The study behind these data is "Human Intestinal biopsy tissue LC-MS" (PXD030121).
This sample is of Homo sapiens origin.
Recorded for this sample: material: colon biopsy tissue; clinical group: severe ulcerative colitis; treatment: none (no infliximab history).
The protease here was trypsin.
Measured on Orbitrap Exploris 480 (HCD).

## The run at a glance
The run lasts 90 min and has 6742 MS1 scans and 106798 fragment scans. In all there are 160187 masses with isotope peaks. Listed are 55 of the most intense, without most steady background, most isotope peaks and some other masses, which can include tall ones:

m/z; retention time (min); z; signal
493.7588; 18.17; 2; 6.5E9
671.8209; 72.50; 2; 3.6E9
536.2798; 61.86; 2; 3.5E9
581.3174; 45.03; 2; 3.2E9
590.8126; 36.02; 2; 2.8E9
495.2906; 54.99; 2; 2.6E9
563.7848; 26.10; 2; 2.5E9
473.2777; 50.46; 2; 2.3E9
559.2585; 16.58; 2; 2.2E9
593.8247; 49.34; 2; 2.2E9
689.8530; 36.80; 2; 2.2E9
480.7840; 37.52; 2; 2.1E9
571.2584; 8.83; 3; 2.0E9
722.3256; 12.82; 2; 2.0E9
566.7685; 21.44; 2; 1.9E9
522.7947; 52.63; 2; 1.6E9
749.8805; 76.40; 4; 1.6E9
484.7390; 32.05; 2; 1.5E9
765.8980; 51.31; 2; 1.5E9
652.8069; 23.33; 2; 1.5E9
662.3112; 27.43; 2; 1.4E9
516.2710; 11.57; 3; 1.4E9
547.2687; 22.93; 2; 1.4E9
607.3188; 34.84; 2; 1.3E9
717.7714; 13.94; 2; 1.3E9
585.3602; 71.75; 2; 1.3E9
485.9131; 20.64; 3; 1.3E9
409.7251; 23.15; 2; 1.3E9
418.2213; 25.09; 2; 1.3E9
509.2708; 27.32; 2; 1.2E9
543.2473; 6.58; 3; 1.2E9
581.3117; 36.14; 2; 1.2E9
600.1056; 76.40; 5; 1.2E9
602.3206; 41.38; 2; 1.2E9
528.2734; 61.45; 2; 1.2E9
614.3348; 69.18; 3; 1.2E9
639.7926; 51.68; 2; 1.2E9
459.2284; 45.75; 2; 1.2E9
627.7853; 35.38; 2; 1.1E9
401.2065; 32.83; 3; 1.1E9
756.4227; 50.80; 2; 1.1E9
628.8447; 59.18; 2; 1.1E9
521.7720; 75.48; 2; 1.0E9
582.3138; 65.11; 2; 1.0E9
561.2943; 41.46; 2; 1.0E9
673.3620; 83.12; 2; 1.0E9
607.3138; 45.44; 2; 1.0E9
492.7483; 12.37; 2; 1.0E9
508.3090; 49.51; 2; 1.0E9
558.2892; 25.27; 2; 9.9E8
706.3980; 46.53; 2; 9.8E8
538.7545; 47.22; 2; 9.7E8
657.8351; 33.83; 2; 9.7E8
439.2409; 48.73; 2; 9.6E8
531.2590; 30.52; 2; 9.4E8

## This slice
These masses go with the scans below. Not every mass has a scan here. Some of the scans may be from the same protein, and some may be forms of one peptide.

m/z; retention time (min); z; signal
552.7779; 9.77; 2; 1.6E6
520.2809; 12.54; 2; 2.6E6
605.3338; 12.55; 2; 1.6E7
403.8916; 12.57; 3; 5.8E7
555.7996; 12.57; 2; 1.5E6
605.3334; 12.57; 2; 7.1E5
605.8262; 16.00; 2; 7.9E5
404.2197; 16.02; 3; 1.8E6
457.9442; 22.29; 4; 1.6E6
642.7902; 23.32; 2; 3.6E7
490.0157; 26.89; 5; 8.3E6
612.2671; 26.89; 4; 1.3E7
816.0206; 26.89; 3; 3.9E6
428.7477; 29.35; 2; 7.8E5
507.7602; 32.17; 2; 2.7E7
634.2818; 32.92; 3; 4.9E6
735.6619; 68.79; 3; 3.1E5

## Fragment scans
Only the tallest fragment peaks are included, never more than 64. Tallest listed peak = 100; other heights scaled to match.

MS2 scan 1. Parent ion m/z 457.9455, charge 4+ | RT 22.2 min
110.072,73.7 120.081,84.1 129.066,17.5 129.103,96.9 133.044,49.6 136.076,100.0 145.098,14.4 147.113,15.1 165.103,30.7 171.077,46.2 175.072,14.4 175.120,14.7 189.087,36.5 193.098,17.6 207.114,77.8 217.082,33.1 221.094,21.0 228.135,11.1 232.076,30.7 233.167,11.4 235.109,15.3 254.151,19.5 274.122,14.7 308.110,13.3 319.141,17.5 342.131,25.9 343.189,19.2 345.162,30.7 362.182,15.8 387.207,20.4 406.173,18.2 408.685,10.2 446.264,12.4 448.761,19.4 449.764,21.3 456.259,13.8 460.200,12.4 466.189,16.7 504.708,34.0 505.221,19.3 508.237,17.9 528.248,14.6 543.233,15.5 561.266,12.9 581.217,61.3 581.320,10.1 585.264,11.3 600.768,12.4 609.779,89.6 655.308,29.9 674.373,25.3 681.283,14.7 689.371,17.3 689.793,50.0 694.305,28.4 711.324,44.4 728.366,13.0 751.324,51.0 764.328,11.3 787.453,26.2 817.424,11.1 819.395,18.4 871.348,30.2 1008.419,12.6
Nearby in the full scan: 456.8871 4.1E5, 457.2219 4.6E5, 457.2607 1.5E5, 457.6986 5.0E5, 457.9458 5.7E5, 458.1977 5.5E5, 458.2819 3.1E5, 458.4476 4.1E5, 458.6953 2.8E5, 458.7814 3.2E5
Matches: {"TDSFC[Carbamidomethyl]PLHC[Carbamidomethyl]PAHSHY": "99%"}
Protein: IgGFc-binding protein (FCGBP, Q9Y6R7)
Identified fragments:
110.072,73.7(imm H) 120.081,84.1(imm F) 129.066,17.5(?) 129.103,96.9(?) 133.044,49.6(imm C(cam)) 136.076,100.0(imm Y) 145.098,14.4(?) 147.113,15.1(?) 165.103,30.7(?) 171.077,46.2(?) 175.072,14.4(?) 175.120,14.7(?) 189.087,36.5(a2) 193.098,17.6(?) 207.114,77.8(?) 217.082,33.1(b2) 221.094,21.0(?) 228.135,11.1(?) 232.076,30.7(?) 233.167,11.4(?) 235.109,15.3(?) 254.151,19.5(?) 274.122,14.7(?) 308.110,13.3(?) 319.141,17.5(y2) 342.131,25.9(?) 343.189,19.2(?) 345.162,30.7(?) 362.182,15.8(?) 387.207,20.4(?) 406.173,18.2(y3) 408.685,10.2(?) 446.264,12.4(?) 448.761,19.4(?) 449.764,21.3(?) 456.259,13.8(?) 460.200,12.4(y11 3+) 466.189,16.7(internal-HC[Carbamidomethyl]PA) 504.708,34.0(y8 2+) 505.221,19.3(?) 508.237,17.9(internal-C[Carbamidomethyl]PLH) 528.248,14.6(?) 543.233,15.5(y4) 561.266,12.9(?) 581.217,61.3(?) 581.320,10.1(?) 585.264,11.3(?) 600.768,12.4(y10-H2O 2+) 609.779,89.6(y10 2+) 655.308,29.9(?) 674.373,25.3(?) 681.283,14.7(?) 689.371,17.3(?) 689.793,50.0(y11 2+) 694.305,28.4(?) 711.324,44.4(y6) 728.366,13.0(?) 751.324,51.0(?) 764.328,11.3(?) 787.453,26.2(?) 817.424,11.1(?) 819.395,18.4(?) 871.348,30.2(y7) 1008.419,12.6(y8)

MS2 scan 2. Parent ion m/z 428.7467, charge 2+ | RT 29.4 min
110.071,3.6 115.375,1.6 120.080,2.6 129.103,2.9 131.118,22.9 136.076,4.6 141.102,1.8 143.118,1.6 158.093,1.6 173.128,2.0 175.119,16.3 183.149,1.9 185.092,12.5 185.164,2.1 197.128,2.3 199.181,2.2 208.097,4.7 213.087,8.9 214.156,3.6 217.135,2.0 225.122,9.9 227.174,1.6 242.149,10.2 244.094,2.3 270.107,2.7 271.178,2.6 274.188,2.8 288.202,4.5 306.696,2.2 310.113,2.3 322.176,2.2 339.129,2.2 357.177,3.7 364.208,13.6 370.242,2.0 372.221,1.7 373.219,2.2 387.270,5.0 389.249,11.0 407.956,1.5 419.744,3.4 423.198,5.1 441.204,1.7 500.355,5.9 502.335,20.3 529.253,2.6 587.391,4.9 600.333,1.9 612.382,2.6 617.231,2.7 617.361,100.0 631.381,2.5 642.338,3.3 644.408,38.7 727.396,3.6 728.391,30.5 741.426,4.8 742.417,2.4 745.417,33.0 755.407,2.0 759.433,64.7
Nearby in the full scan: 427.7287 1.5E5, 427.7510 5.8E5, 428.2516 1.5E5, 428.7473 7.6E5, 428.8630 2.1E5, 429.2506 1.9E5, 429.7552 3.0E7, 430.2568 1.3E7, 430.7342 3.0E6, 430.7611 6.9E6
Matches: {"PDGSLLVR": "99%"}
Protein: IgGFc-binding protein (FCGBP, Q9Y6R7)
Identified fragments:
110.071,3.6(?) 115.375,1.6(?) 120.080,2.6(?) 129.103,2.9(?) 131.118,22.9(?) 136.076,4.6(?) 141.102,1.8(?) 143.118,1.6(?) 158.093,1.6(y1-NH3) 173.128,2.0(?) 175.119,16.3(y1) 183.149,1.9(?) 185.092,12.5(a2) 185.164,2.1(?) 197.128,2.3(?) 199.181,2.2(?) 208.097,4.7(?) 213.087,8.9(b2) 214.156,3.6(?) 217.135,2.0(?) 225.122,9.9(?) 227.174,1.6(?) 242.149,10.2(?) 244.094,2.3(?) 270.107,2.7(b3) 271.178,2.6(?) 274.188,2.8(y2) 288.202,4.5(?) 306.696,2.2(?) 310.113,2.3(?) 322.176,2.2(?) 339.129,2.2(b4-H2O) 357.177,3.7(?) 364.208,13.6(?) 370.242,2.0(y3-NH3) 372.221,1.7(?) 373.219,2.2(?) 387.270,5.0(y3) 389.249,11.0(?) 407.956,1.5(?) 419.744,3.4(prec-H2O 2+) 423.198,5.1(?) 441.204,1.7(?) 500.355,5.9(y4) 502.335,20.3(?) 529.253,2.6(?) 587.391,4.9(y5) 600.333,1.9(?) 612.382,2.6(?) 617.231,2.7(?) 617.361,100.0(?) 631.381,2.5(?) 642.338,3.3(?) 644.408,38.7(y6) 727.396,3.6(?) 728.391,30.5(?) 741.426,4.8(y7-H2O) 742.417,2.4(y7-NH3) 745.417,33.0(?) 755.407,2.0(?) 759.433,64.7(y7)

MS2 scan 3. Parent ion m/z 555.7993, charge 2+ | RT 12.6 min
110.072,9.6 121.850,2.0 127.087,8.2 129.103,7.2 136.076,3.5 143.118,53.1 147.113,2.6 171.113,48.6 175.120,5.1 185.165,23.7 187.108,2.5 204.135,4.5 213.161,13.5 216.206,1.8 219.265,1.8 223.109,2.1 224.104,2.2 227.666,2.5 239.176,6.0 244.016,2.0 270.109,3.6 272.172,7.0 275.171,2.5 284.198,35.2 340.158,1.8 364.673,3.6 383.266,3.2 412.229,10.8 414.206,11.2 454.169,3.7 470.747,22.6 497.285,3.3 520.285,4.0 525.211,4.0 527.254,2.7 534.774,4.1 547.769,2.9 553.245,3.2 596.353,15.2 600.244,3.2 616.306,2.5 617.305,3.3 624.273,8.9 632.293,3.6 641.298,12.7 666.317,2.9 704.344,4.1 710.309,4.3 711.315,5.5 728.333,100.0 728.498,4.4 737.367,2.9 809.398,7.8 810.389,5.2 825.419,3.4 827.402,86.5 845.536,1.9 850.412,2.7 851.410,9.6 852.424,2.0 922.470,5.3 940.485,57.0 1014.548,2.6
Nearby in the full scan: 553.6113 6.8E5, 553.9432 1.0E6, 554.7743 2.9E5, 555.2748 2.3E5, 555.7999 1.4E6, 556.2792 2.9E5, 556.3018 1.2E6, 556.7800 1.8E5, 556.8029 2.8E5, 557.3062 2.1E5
Matches: {"AVIVSNDHAGK": "99%"}
Protein: IgGFc-binding protein (FCGBP, Q9Y6R7)
Identified fragments:
110.072,9.6(imm H) 121.850,2.0(?) 127.087,8.2(?) 129.103,7.2(y1-H2O) 136.076,3.5(?) 143.118,53.1(a2) 147.113,2.6(y1) 171.113,48.6(b2) 175.120,5.1(?) 185.165,23.7(internal-VI-CO) 187.108,2.5(y2-NH3) 204.135,4.5(y2) 213.161,13.5(internal-VI) 216.206,1.8(?) 219.265,1.8(?) 223.109,2.1(?) 224.104,2.2(?) 227.666,2.5(?) 239.176,6.0(?) 244.016,2.0(?) 270.109,3.6(?) 272.172,7.0(?) 275.171,2.5(y3) 284.198,35.2(b3) 340.158,1.8(?) 364.673,3.6(y7 2+) 383.266,3.2(b4) 412.229,10.8(y4) 414.206,11.2(y8 2+) 454.169,3.7(internal-SNDH) 470.747,22.6(y9 2+) 497.285,3.3(?) 520.285,4.0(y10 2+) 525.211,4.0(?) 527.254,2.7(y5) 534.774,4.1(?) 547.769,2.9(?) 553.245,3.2(?) 596.353,15.2(?) 600.244,3.2(?) 616.306,2.5(?) 617.305,3.3(?) 624.273,8.9(y6-NH3) 632.293,3.6(?) 641.298,12.7(y6) 666.317,2.9(?) 704.344,4.1(?) 710.309,4.3(?) 711.315,5.5(?) 728.333,100.0(y7) 728.498,4.4(?) 737.367,2.9(?) 809.398,7.8(y8-H2O) 810.389,5.2(?) 825.419,3.4(?) 827.402,86.5(y8) 845.536,1.9(?) 850.412,2.7(?) 851.410,9.6(?) 852.424,2.0(?) 922.470,5.3(y9-H2O) 940.485,57.0(y9) 1014.548,2.6(?)

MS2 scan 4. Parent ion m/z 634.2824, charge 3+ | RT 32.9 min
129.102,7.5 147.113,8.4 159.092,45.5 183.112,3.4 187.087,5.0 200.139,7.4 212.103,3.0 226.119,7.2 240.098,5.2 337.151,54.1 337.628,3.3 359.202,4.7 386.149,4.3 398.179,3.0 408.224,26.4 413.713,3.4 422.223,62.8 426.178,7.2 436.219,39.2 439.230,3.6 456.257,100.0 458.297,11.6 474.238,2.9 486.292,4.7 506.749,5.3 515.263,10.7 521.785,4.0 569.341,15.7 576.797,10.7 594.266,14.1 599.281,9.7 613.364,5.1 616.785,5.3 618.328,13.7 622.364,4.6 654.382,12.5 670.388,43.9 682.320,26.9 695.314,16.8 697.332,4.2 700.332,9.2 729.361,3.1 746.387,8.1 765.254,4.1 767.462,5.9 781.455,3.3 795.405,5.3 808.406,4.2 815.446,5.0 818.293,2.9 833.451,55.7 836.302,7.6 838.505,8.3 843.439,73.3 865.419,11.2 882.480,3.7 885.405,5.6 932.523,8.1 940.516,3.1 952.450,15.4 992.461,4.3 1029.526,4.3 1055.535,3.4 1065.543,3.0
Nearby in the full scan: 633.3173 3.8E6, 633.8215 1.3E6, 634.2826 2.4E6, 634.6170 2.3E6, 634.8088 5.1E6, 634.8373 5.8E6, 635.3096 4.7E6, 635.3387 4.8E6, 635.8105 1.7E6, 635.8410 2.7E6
Matches: {"TC[Carbamidomethyl]QGSC[Carbamidomethyl]AALSGLTGC[Carbamidomethyl]TTR": "90%"}
Protein: IgGFc-binding protein (FCGBP, Q9Y6R7)
Identified fragments:
129.102,7.5(?) 147.113,8.4(?) 159.092,45.5(?) 183.112,3.4(?) 187.087,5.0(?) 200.139,7.4(?) 212.103,3.0(?) 226.119,7.2(?) 240.098,5.2(?) 337.151,54.1(?) 337.628,3.3(?) 359.202,4.7(y3-H2O) 386.149,4.3(?) 398.179,3.0(?) 408.224,26.4(?) 413.713,3.4(?) 422.223,62.8(?) 426.178,7.2(?) 436.219,39.2(?) 439.230,3.6(?) 456.257,100.0(?) 458.297,11.6(?) 474.238,2.9(?) 486.292,4.7(?) 506.749,5.3(?) 515.263,10.7(?) 521.785,4.0(?) 569.341,15.7(?) 576.797,10.7(?) 594.266,14.1(y5) 599.281,9.7(?) 613.364,5.1(?) 616.785,5.3(?) 618.328,13.7(?) 622.364,4.6(?) 654.382,12.5(?) 670.388,43.9(?) 682.320,26.9(?) 695.314,16.8(y6) 697.332,4.2(?) 700.332,9.2(?) 729.361,3.1(?) 746.387,8.1(?) 765.254,4.1(?) 767.462,5.9(?) 781.455,3.3(?) 795.405,5.3(?) 808.406,4.2(?) 815.446,5.0(?) 818.293,2.9(b8-H2O) 833.451,55.7(?) 836.302,7.6(b8) 838.505,8.3(?) 843.439,73.3(?) 865.419,11.2(y8) 882.480,3.7(?) 885.405,5.6(?) 932.523,8.1(?) 940.516,3.1(?) 952.450,15.4(y9) 992.461,4.3(?) 1029.526,4.3(?) 1055.535,3.4(?) 1065.543,3.0(y10)

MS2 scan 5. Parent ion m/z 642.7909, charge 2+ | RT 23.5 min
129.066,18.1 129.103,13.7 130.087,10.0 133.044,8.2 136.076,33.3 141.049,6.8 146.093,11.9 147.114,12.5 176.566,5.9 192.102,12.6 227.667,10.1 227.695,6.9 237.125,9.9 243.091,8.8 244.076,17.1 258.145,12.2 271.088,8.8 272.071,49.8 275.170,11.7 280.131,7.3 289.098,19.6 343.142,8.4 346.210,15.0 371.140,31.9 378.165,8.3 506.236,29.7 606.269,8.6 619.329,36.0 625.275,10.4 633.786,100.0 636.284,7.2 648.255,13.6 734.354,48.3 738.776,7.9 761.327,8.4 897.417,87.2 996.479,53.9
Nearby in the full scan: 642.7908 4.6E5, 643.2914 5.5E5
Matches: {"QC[Carbamidomethyl]VYDLC[Carbamidomethyl]AQK": "99%"}
Protein: IgGFc-binding protein (FCGBP, Q9Y6R7)
Identified fragments:
129.066,18.1(?) 129.103,13.7(y1-H2O) 130.087,10.0(y1-NH3) 133.044,8.2(imm C(cam)) 136.076,33.3(imm Y) 141.049,6.8(?) 146.093,11.9(?) 147.114,12.5(y1) 176.566,5.9(?) 192.102,12.6(?) 227.667,10.1(?) 227.695,6.9(?) 237.125,9.9(?) 243.091,8.8(?) 244.076,17.1(?) 258.145,12.2(y2-NH3) 271.088,8.8(b2-H2O) 272.071,49.8(b2-NH3) 275.170,11.7(y2) 280.131,7.3(?) 289.098,19.6(b2) 343.142,8.4(?) 346.210,15.0(y3) 371.140,31.9(b3-NH3) 378.165,8.3(internal-VYD) 506.236,29.7(y4) 606.269,8.6(?) 619.329,36.0(y5) 625.275,10.4(?) 633.786,100.0(prec-H2O 2+) 636.284,7.2(?) 648.255,13.6(b5-H2O) 734.354,48.3(y6) 738.776,7.9(?) 761.327,8.4(b6-H2O) 897.417,87.2(y7) 996.479,53.9(y8)

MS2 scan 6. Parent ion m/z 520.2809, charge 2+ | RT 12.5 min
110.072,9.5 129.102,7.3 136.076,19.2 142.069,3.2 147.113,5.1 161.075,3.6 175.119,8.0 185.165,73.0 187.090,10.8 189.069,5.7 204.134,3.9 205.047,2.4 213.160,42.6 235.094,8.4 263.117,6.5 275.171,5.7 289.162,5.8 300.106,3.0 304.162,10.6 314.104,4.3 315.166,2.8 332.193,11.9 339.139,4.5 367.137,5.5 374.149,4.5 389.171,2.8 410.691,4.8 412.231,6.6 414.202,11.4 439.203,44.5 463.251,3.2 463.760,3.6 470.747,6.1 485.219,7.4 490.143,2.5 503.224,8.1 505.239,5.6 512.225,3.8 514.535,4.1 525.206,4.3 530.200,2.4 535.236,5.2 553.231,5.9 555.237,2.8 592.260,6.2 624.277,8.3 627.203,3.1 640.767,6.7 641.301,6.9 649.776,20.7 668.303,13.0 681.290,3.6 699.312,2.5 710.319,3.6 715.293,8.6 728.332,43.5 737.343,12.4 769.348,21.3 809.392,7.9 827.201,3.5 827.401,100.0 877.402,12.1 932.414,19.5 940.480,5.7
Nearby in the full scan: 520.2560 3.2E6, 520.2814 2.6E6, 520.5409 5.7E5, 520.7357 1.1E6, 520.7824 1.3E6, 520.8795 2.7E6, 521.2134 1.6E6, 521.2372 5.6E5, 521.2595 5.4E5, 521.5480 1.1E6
Relative to scan 3, this peptide measures about 71.04 Da lighter. Recurring here: scan 3's y3, y4, y6, y7, y8, y8 2+, y9 and y9 2+. Moved by the same mass: that scan's b3 to 213.160 (b2 here).
Matches: {"VIVSNDHAGK": "99%"}
Protein: IgGFc-binding protein (FCGBP, Q9Y6R7)
Identified fragments:
110.072,9.5(imm H) 129.102,7.3(y1-H2O) 136.076,19.2(?) 142.069,3.2(?) 147.113,5.1(y1) 161.075,3.6(?) 175.119,8.0(?) 185.165,73.0(a2) 187.090,10.8(?) 189.069,5.7(?) 204.134,3.9(y2) 205.047,2.4(?) 213.160,42.6(b2) 235.094,8.4(?) 263.117,6.5(?) 275.171,5.7(y3) 289.162,5.8(?) 300.106,3.0(?) 304.162,10.6(?) 314.104,4.3(?) 315.166,2.8(?) 332.193,11.9(?) 339.139,4.5(?) 367.137,5.5(internal-NDH) 374.149,4.5(?) 389.171,2.8(?) 410.691,4.8(?) 412.231,6.6(y4) 414.202,11.4(y8 2+) 439.203,44.5(?) 463.251,3.2(?) 463.760,3.6(?) 470.747,6.1(y9 2+) 485.219,7.4(?) 490.143,2.5(?) 503.224,8.1(?) 505.239,5.6(?) 512.225,3.8(?) 514.535,4.1(?) 525.206,4.3(?) 530.200,2.4(?) 535.236,5.2(?) 553.231,5.9(?) 555.237,2.8(?) 592.260,6.2(?) 624.277,8.3(y6-NH3) 627.203,3.1(?) 640.767,6.7(?) 641.301,6.9(y6) 649.776,20.7(?) 668.303,13.0(?) 681.290,3.6(?) 699.312,2.5(?) 710.319,3.6(y7-H2O) 715.293,8.6(?) 728.332,43.5(y7) 737.343,12.4(?) 769.348,21.3(?) 809.392,7.9(y8-H2O) 827.201,3.5(?) 827.401,100.0(y8) 877.402,12.1(?) 932.414,19.5(?) 940.480,5.7(y9)

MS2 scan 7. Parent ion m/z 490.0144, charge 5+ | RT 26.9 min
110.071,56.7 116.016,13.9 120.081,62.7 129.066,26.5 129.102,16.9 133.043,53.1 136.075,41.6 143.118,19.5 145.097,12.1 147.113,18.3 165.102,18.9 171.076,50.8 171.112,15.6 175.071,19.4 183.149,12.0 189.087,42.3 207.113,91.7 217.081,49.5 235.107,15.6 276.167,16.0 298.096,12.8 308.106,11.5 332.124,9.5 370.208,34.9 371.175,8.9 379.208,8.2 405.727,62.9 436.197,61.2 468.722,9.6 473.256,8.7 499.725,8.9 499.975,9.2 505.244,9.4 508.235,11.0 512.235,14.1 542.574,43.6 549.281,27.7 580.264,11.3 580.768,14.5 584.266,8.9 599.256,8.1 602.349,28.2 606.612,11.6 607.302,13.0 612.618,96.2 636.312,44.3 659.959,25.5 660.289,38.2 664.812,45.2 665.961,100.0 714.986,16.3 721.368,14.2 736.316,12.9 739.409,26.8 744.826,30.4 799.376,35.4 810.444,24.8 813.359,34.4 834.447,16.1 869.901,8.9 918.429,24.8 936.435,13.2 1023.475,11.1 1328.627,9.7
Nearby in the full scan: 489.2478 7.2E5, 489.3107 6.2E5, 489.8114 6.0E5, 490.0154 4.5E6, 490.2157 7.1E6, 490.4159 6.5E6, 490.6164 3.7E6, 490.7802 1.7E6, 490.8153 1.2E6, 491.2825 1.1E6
Against scan 1, this peptide measures about 617.28 Da heavier. The peaks in common include scan 1's b2. Shifted by that mass, divided by the ion's charge: that scan's y2 to 936.435 (y7 here), y3 to 1023.475 (y8 here), y6 to 1328.627 (y11 here), y8 2+ to 813.359 (y13 2+ here), y10 2+ to 918.429 (y15 2+ here).
Matches: {"TDSFC[Carbamidomethyl]PLHC[Carbamidomethyl]PAHSHYSIC[Carbamidomethyl]TR": "99%"}
Protein: IgGFc-binding protein (FCGBP, Q9Y6R7)
Identified fragments:
110.071,56.7(imm H) 116.016,13.9(?) 120.081,62.7(imm F) 129.066,26.5(?) 129.102,16.9(?) 133.043,53.1(imm C(cam)) 136.075,41.6(imm Y) 143.118,19.5(?) 145.097,12.1(?) 147.113,18.3(?) 165.102,18.9(?) 171.076,50.8(?) 171.112,15.6(?) 175.071,19.4(?) 183.149,12.0(?) 189.087,42.3(a2) 207.113,91.7(internal-SF-CO) 217.081,49.5(b2) 235.107,15.6(internal-SF) 276.167,16.0(y2) 298.096,12.8(internal-HC[Carbamidomethyl]) 308.106,11.5(internal-FC[Carbamidomethyl]) 332.124,9.5(?) 370.208,34.9(?) 371.175,8.9(internal-C[Carbamidomethyl]PL) 379.208,8.2(?) 405.727,62.9(?) 436.197,61.2(y3) 468.722,9.6(y7 2+) 473.256,8.7(?) 499.725,8.9(?) 499.975,9.2(?) 505.244,9.4(?) 508.235,11.0(internal-C[Carbamidomethyl]PLH) 512.235,14.1(y8 2+) 542.574,43.6(y13 3+) 549.281,27.7(y4) 580.264,11.3(y14 3+) 580.768,14.5(y9 2+) 584.266,8.9(?) 599.256,8.1(?) 602.349,28.2(?) 606.612,11.6(?) 607.302,13.0(?) 612.618,96.2(y15 3+) 636.312,44.3(y5) 659.959,25.5(?) 660.289,38.2(?) 664.812,45.2(y11 2+) 665.961,100.0(y16 3+) 714.986,16.3(y17 3+) 721.368,14.2(?) 736.316,12.9(y12-NH3 2+) 739.409,26.8(?) 744.826,30.4(y12 2+) 799.376,35.4(y6) 810.444,24.8(?) 813.359,34.4(y13 2+) 834.447,16.1(?) 869.901,8.9(y14 2+) 918.429,24.8(y15 2+) 936.435,13.2(y7) 1023.475,11.1(y8) 1328.627,9.7(y11)

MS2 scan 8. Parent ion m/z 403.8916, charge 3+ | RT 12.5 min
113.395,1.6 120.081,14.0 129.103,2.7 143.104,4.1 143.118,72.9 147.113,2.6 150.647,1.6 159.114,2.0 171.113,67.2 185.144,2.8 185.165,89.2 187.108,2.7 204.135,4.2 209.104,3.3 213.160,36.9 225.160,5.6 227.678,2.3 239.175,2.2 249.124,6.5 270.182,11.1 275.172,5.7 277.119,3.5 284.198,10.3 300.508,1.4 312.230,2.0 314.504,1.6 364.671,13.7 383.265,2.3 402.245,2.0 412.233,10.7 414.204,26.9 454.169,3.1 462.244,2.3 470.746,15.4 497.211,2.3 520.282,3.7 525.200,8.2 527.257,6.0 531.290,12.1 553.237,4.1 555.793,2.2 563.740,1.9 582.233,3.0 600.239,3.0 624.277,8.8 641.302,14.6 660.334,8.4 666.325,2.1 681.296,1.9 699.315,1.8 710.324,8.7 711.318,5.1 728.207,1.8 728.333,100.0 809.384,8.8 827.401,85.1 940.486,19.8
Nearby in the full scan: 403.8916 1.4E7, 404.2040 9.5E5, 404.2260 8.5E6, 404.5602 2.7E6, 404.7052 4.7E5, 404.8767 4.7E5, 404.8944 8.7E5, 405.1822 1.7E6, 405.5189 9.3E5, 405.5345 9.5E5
Compared with scan 3, this peptide measures about 99.07 Da heavier. The two peak together, so the shorter may have broken off the longer in the ion source. The peaks in common include scan 3's y6, y7, y7 2+, y8, y8 2+, y9, y9 2+ and y10 2+. Shifted by that mass: that scan's b2 to 270.182 (b3 here), b3 to 383.265 (b4 here).
Matches: {"VAVIVSNDHAGK": "99%"}
Protein: IgGFc-binding protein (FCGBP, Q9Y6R7)
Identified fragments:
113.395,1.6(?) 120.081,14.0(?) 129.103,2.7(y1-H2O) 143.104,4.1(?) 143.118,72.9(a2) 147.113,2.6(y1) 150.647,1.6(?) 159.114,2.0(?) 171.113,67.2(b2) 185.144,2.8(?) 185.165,89.2(internal-VI-CO) 187.108,2.7(y2-NH3) 204.135,4.2(y2) 209.104,3.3(internal-HA) 213.160,36.9(internal-VI) 225.160,5.6(?) 227.678,2.3(?) 239.175,2.2(?) 249.124,6.5(?) 270.182,11.1(b3) 275.172,5.7(y3) 277.119,3.5(?) 284.198,10.3(internal-AVI) 300.508,1.4(?) 312.230,2.0(internal-VIV) 314.504,1.6(?) 364.671,13.7(y7 2+) 383.265,2.3(b4) 402.245,2.0(?) 412.233,10.7(y4) 414.204,26.9(y8 2+) 454.169,3.1(internal-SNDH) 462.244,2.3(?) 470.746,15.4(y9 2+) 497.211,2.3(?) 520.282,3.7(y10 2+) 525.200,8.2(?) 527.257,6.0(y5) 531.290,12.1(?) 553.237,4.1(?) 555.793,2.2(?) 563.740,1.9(?) 582.233,3.0(?) 600.239,3.0(?) 624.277,8.8(y6-NH3) 641.302,14.6(y6) 660.334,8.4(?) 666.325,2.1(?) 681.296,1.9(?) 699.315,1.8(?) 710.324,8.7(y7-H2O) 711.318,5.1(?) 728.207,1.8(?) 728.333,100.0(y7) 809.384,8.8(y8-H2O) 827.401,85.1(y8) 940.486,19.8(y9)

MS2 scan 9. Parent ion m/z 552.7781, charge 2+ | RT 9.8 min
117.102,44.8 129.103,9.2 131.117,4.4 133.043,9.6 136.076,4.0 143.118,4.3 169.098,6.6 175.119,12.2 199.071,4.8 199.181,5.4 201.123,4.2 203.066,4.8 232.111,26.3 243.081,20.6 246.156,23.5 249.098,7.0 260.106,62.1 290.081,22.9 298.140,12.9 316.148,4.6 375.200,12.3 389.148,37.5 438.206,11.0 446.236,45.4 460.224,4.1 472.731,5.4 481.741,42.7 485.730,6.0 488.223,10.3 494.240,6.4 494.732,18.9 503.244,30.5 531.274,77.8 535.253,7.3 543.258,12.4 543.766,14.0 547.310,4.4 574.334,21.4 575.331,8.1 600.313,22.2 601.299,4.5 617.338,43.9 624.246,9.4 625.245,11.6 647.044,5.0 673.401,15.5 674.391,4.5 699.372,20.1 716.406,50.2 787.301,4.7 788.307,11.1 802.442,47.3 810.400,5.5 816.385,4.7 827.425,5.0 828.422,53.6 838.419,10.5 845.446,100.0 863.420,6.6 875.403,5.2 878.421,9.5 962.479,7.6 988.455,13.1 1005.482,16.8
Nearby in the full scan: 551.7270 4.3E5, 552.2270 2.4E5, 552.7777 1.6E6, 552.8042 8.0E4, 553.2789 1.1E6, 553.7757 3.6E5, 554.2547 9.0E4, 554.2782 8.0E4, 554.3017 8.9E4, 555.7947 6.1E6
Matches: {"VC[Carbamidomethyl]EVK[Carbamyl]AEAR": "90%"}
Protein: IgGFc-binding protein (FCGBP, Q9Y6R7)
Identified fragments:
117.102,44.8(?) 129.103,9.2(?) 131.117,4.4(?) 133.043,9.6(imm C(cam)) 136.076,4.0(?) 143.118,4.3(?) 169.098,6.6(?) 175.119,12.2(y1) 199.071,4.8(?) 199.181,5.4(?) 201.123,4.2(?) 203.066,4.8(?) 232.111,26.3(a2) 243.081,20.6(?) 246.156,23.5(y2) 249.098,7.0(?) 260.106,62.1(b2) 290.081,22.9(internal-C[Carbamidomethyl]E) 298.140,12.9(?) 316.148,4.6(?) 375.200,12.3(y3) 389.148,37.5(b3) 438.206,11.0(?) 446.236,45.4(y4) 460.224,4.1(a4) 472.731,5.4(?) 481.741,42.7(?) 485.730,6.0(?) 488.223,10.3(b4) 494.240,6.4(y8-H2O 2+) 494.732,18.9(y8-NH3 2+) 503.244,30.5(y8 2+) 531.274,77.8(?) 535.253,7.3(?) 543.258,12.4(?) 543.766,14.0(prec-H2O 2+) 547.310,4.4(?) 574.334,21.4(?) 575.331,8.1(?) 600.313,22.2(y5-NH3) 601.299,4.5(?) 617.338,43.9(y5) 624.246,9.4(?) 625.245,11.6(?) 647.044,5.0(?) 673.401,15.5(?) 674.391,4.5(?) 699.372,20.1(y6-NH3) 716.406,50.2(y6) 787.301,4.7(?) 788.307,11.1(?) 802.442,47.3(?) 810.400,5.5(?) 816.385,4.7(?) 827.425,5.0(?) 828.422,53.6(y7-NH3) 838.419,10.5(?) 845.446,100.0(y7) 863.420,6.6(?) 875.403,5.2(?) 878.421,9.5(?) 962.479,7.6(?) 988.455,13.1(y8-NH3) 1005.482,16.8(y8)

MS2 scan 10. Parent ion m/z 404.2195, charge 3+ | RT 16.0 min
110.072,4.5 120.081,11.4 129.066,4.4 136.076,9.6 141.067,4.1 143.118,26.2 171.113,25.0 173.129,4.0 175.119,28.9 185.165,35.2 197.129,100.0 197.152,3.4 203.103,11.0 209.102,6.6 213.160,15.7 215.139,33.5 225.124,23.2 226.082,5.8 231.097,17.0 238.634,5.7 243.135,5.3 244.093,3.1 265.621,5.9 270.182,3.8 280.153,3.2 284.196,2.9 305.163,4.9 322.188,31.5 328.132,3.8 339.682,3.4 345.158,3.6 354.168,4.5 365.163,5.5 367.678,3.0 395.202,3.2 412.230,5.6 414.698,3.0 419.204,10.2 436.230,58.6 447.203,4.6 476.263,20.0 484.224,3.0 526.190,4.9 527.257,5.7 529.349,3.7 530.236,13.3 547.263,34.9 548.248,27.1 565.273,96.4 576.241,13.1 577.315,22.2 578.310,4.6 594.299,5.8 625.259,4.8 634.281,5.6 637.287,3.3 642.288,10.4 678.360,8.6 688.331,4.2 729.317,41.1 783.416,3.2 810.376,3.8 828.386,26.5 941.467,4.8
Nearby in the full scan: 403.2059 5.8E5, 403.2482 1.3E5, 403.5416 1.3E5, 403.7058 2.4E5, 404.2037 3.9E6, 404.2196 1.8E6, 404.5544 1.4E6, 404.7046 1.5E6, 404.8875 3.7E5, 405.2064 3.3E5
Compared with scan 8, the neutral mass is about 0.98 Da heavier. Recurring here: scan 8's b2, b3, y4 and y5. Moved by the same mass, divided by the ion's charge: that scan's y6 to 642.288, y7 to 729.317, y7 2+ to 365.163, y8 to 828.386, y8 2+ to 414.698.
Matches: {"VAVIVSN[Deamidated]DHAGK": "99%"}
Protein: IgGFc-binding protein (FCGBP, Q9Y6R7)
Identified fragments:
110.072,4.5(imm H) 120.081,11.4(?) 129.066,4.4(?) 136.076,9.6(?) 141.067,4.1(?) 143.118,26.2(a2) 171.113,25.0(b2) 173.129,4.0(?) 175.119,28.9(?) 185.165,35.2(?) 197.129,100.0(?) 197.152,3.4(?) 203.103,11.0(?) 209.102,6.6(?) 213.160,15.7(?) 215.139,33.5(?) 225.124,23.2(?) 226.082,5.8(?) 231.097,17.0(?) 238.634,5.7(?) 243.135,5.3(?) 244.093,3.1(?) 265.621,5.9(?) 270.182,3.8(b3) 280.153,3.2(?) 284.196,2.9(?) 305.163,4.9(?) 322.188,31.5(?) 328.132,3.8(?) 339.682,3.4(?) 345.158,3.6(?) 354.168,4.5(?) 365.163,5.5(y7 2+) 367.678,3.0(?) 395.202,3.2(y4-NH3) 412.230,5.6(y4) 414.698,3.0(y8 2+) 419.204,10.2(?) 436.230,58.6(?) 447.203,4.6(?) 476.263,20.0(?) 484.224,3.0(?) 526.190,4.9(?) 527.257,5.7(y5) 529.349,3.7(?) 530.236,13.3(?) 547.263,34.9(?) 548.248,27.1(?) 565.273,96.4(?) 576.241,13.1(?) 577.315,22.2(?) 578.310,4.6(?) 594.299,5.8(?) 625.259,4.8(y6-NH3) 634.281,5.6(?) 637.287,3.3(?) 642.288,10.4(y6) 678.360,8.6(?) 688.331,4.2(?) 729.317,41.1(y7) 783.416,3.2(?) 810.376,3.8(y8-H2O) 828.386,26.5(y8) 941.467,4.8(y9)

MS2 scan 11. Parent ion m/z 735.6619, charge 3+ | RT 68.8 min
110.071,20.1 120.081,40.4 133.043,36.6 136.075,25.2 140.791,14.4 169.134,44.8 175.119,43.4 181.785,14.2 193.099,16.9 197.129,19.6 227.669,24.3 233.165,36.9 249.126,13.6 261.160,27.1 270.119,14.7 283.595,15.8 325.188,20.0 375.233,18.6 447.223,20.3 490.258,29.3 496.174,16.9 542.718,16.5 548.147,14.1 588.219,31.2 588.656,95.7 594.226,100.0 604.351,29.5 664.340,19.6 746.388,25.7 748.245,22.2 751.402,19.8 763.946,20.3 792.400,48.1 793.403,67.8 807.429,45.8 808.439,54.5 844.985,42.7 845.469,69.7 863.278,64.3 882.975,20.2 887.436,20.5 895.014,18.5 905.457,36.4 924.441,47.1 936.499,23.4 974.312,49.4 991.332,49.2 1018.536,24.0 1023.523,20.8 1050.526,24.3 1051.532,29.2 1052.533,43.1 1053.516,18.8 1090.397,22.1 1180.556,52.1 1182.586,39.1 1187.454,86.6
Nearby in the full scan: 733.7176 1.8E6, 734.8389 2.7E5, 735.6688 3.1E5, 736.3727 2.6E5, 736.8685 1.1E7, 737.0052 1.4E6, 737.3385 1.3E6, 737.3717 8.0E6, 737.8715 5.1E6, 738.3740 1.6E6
Matches: {"FLLSQGVC[Carbamidomethyl]IPVQDC[Carbamidomethyl]GC[Carbamidomethyl]THN": "99%"}
Protein: IgGFc-binding protein (FCGBP, Q9Y6R7)
Identified fragments:
110.071,20.1(imm H) 120.081,40.4(imm F) 133.043,36.6(imm C(cam)) 136.075,25.2(?) 140.791,14.4(?) 169.134,44.8(?) 175.119,43.4(?) 181.785,14.2(?) 193.099,16.9(?) 197.129,19.6(?) 227.669,24.3(?) 233.165,36.9(a2) 249.126,13.6(?) 261.160,27.1(b2) 270.119,14.7(y2) 283.595,15.8(?) 325.188,20.0(internal-PVQ) 375.233,18.6(?) 447.223,20.3(?) 490.258,29.3(?) 496.174,16.9(y8 2+) 542.718,16.5(?) 548.147,14.1(?) 588.219,31.2(y5) 588.656,95.7(?) 594.226,100.0(y10 2+) 604.351,29.5(?) 664.340,19.6(?) 746.388,25.7(?) 748.245,22.2(y6) 751.402,19.8(?) 763.946,20.3(?) 792.400,48.1(?) 793.403,67.8(?) 807.429,45.8(?) 808.439,54.5(?) 844.985,42.7(?) 845.469,69.7(?) 863.278,64.3(y7) 882.975,20.2(?) 887.436,20.5(b8-H2O) 895.014,18.5(?) 905.457,36.4(b8) 924.441,47.1(?) 936.499,23.4(?) 974.312,49.4(y8-NH3) 991.332,49.2(y8) 1018.536,24.0(b9) 1023.523,20.8(?) 1050.526,24.3(?) 1051.532,29.2(?) 1052.533,43.1(?) 1053.516,18.8(?) 1090.397,22.1(y9) 1180.556,52.1(?) 1182.586,39.1(?) 1187.454,86.6(y10)

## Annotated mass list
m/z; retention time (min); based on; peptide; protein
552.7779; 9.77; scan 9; VC[Carbamidomethyl]EVK[Carbamyl]AEAR; FCGBP
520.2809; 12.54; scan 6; VIVSNDHAGK; FCGBP
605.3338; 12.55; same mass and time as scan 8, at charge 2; VAVIVSNDHAGK; FCGBP
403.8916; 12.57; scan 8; VAVIVSNDHAGK; FCGBP
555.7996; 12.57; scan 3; AVIVSNDHAGK; FCGBP
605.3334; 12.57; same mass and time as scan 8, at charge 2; VAVIVSNDHAGK; FCGBP
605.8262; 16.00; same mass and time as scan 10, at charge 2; VAVIVSN[Deamidated]DHAGK; FCGBP
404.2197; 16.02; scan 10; VAVIVSN[Deamidated]DHAGK; FCGBP
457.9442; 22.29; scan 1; TDSFC[Carbamidomethyl]PLHC[Carbamidomethyl]PAHSHY; FCGBP
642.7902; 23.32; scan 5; QC[Carbamidomethyl]VYDLC[Carbamidomethyl]AQK; FCGBP
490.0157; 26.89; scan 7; TDSFC[Carbamidomethyl]PLHC[Carbamidomethyl]PAHSHYSIC[Carbamidomethyl]TR; FCGBP
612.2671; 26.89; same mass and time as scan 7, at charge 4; TDSFC[Carbamidomethyl]PLHC[Carbamidomethyl]PAHSHYSIC[Carbamidomethyl]TR; FCGBP
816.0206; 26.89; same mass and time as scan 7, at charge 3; TDSFC[Carbamidomethyl]PLHC[Carbamidomethyl]PAHSHYSIC[Carbamidomethyl]TR; FCGBP
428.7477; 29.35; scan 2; PDGSLLVR; FCGBP
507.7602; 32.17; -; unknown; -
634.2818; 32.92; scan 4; TC[Carbamidomethyl]QGSC[Carbamidomethyl]AALSGLTGC[Carbamidomethyl]TTR; FCGBP
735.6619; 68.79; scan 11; FLLSQGVC[Carbamidomethyl]IPVQDC[Carbamidomethyl]GC[Carbamidomethyl]THN; FCGBP

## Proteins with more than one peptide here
- Scans 1, 2, 3, 4, 5, 6, 7, 8, 9, 10 and 11: 10 peptides of IgGFc-binding protein (FCGBP, Q9Y6R7). These scans cover residues 5075-5084, 5113-5150, 5161-5179, 5218-5226, 5334-5341 and 5356-5367 of its 5405 residues.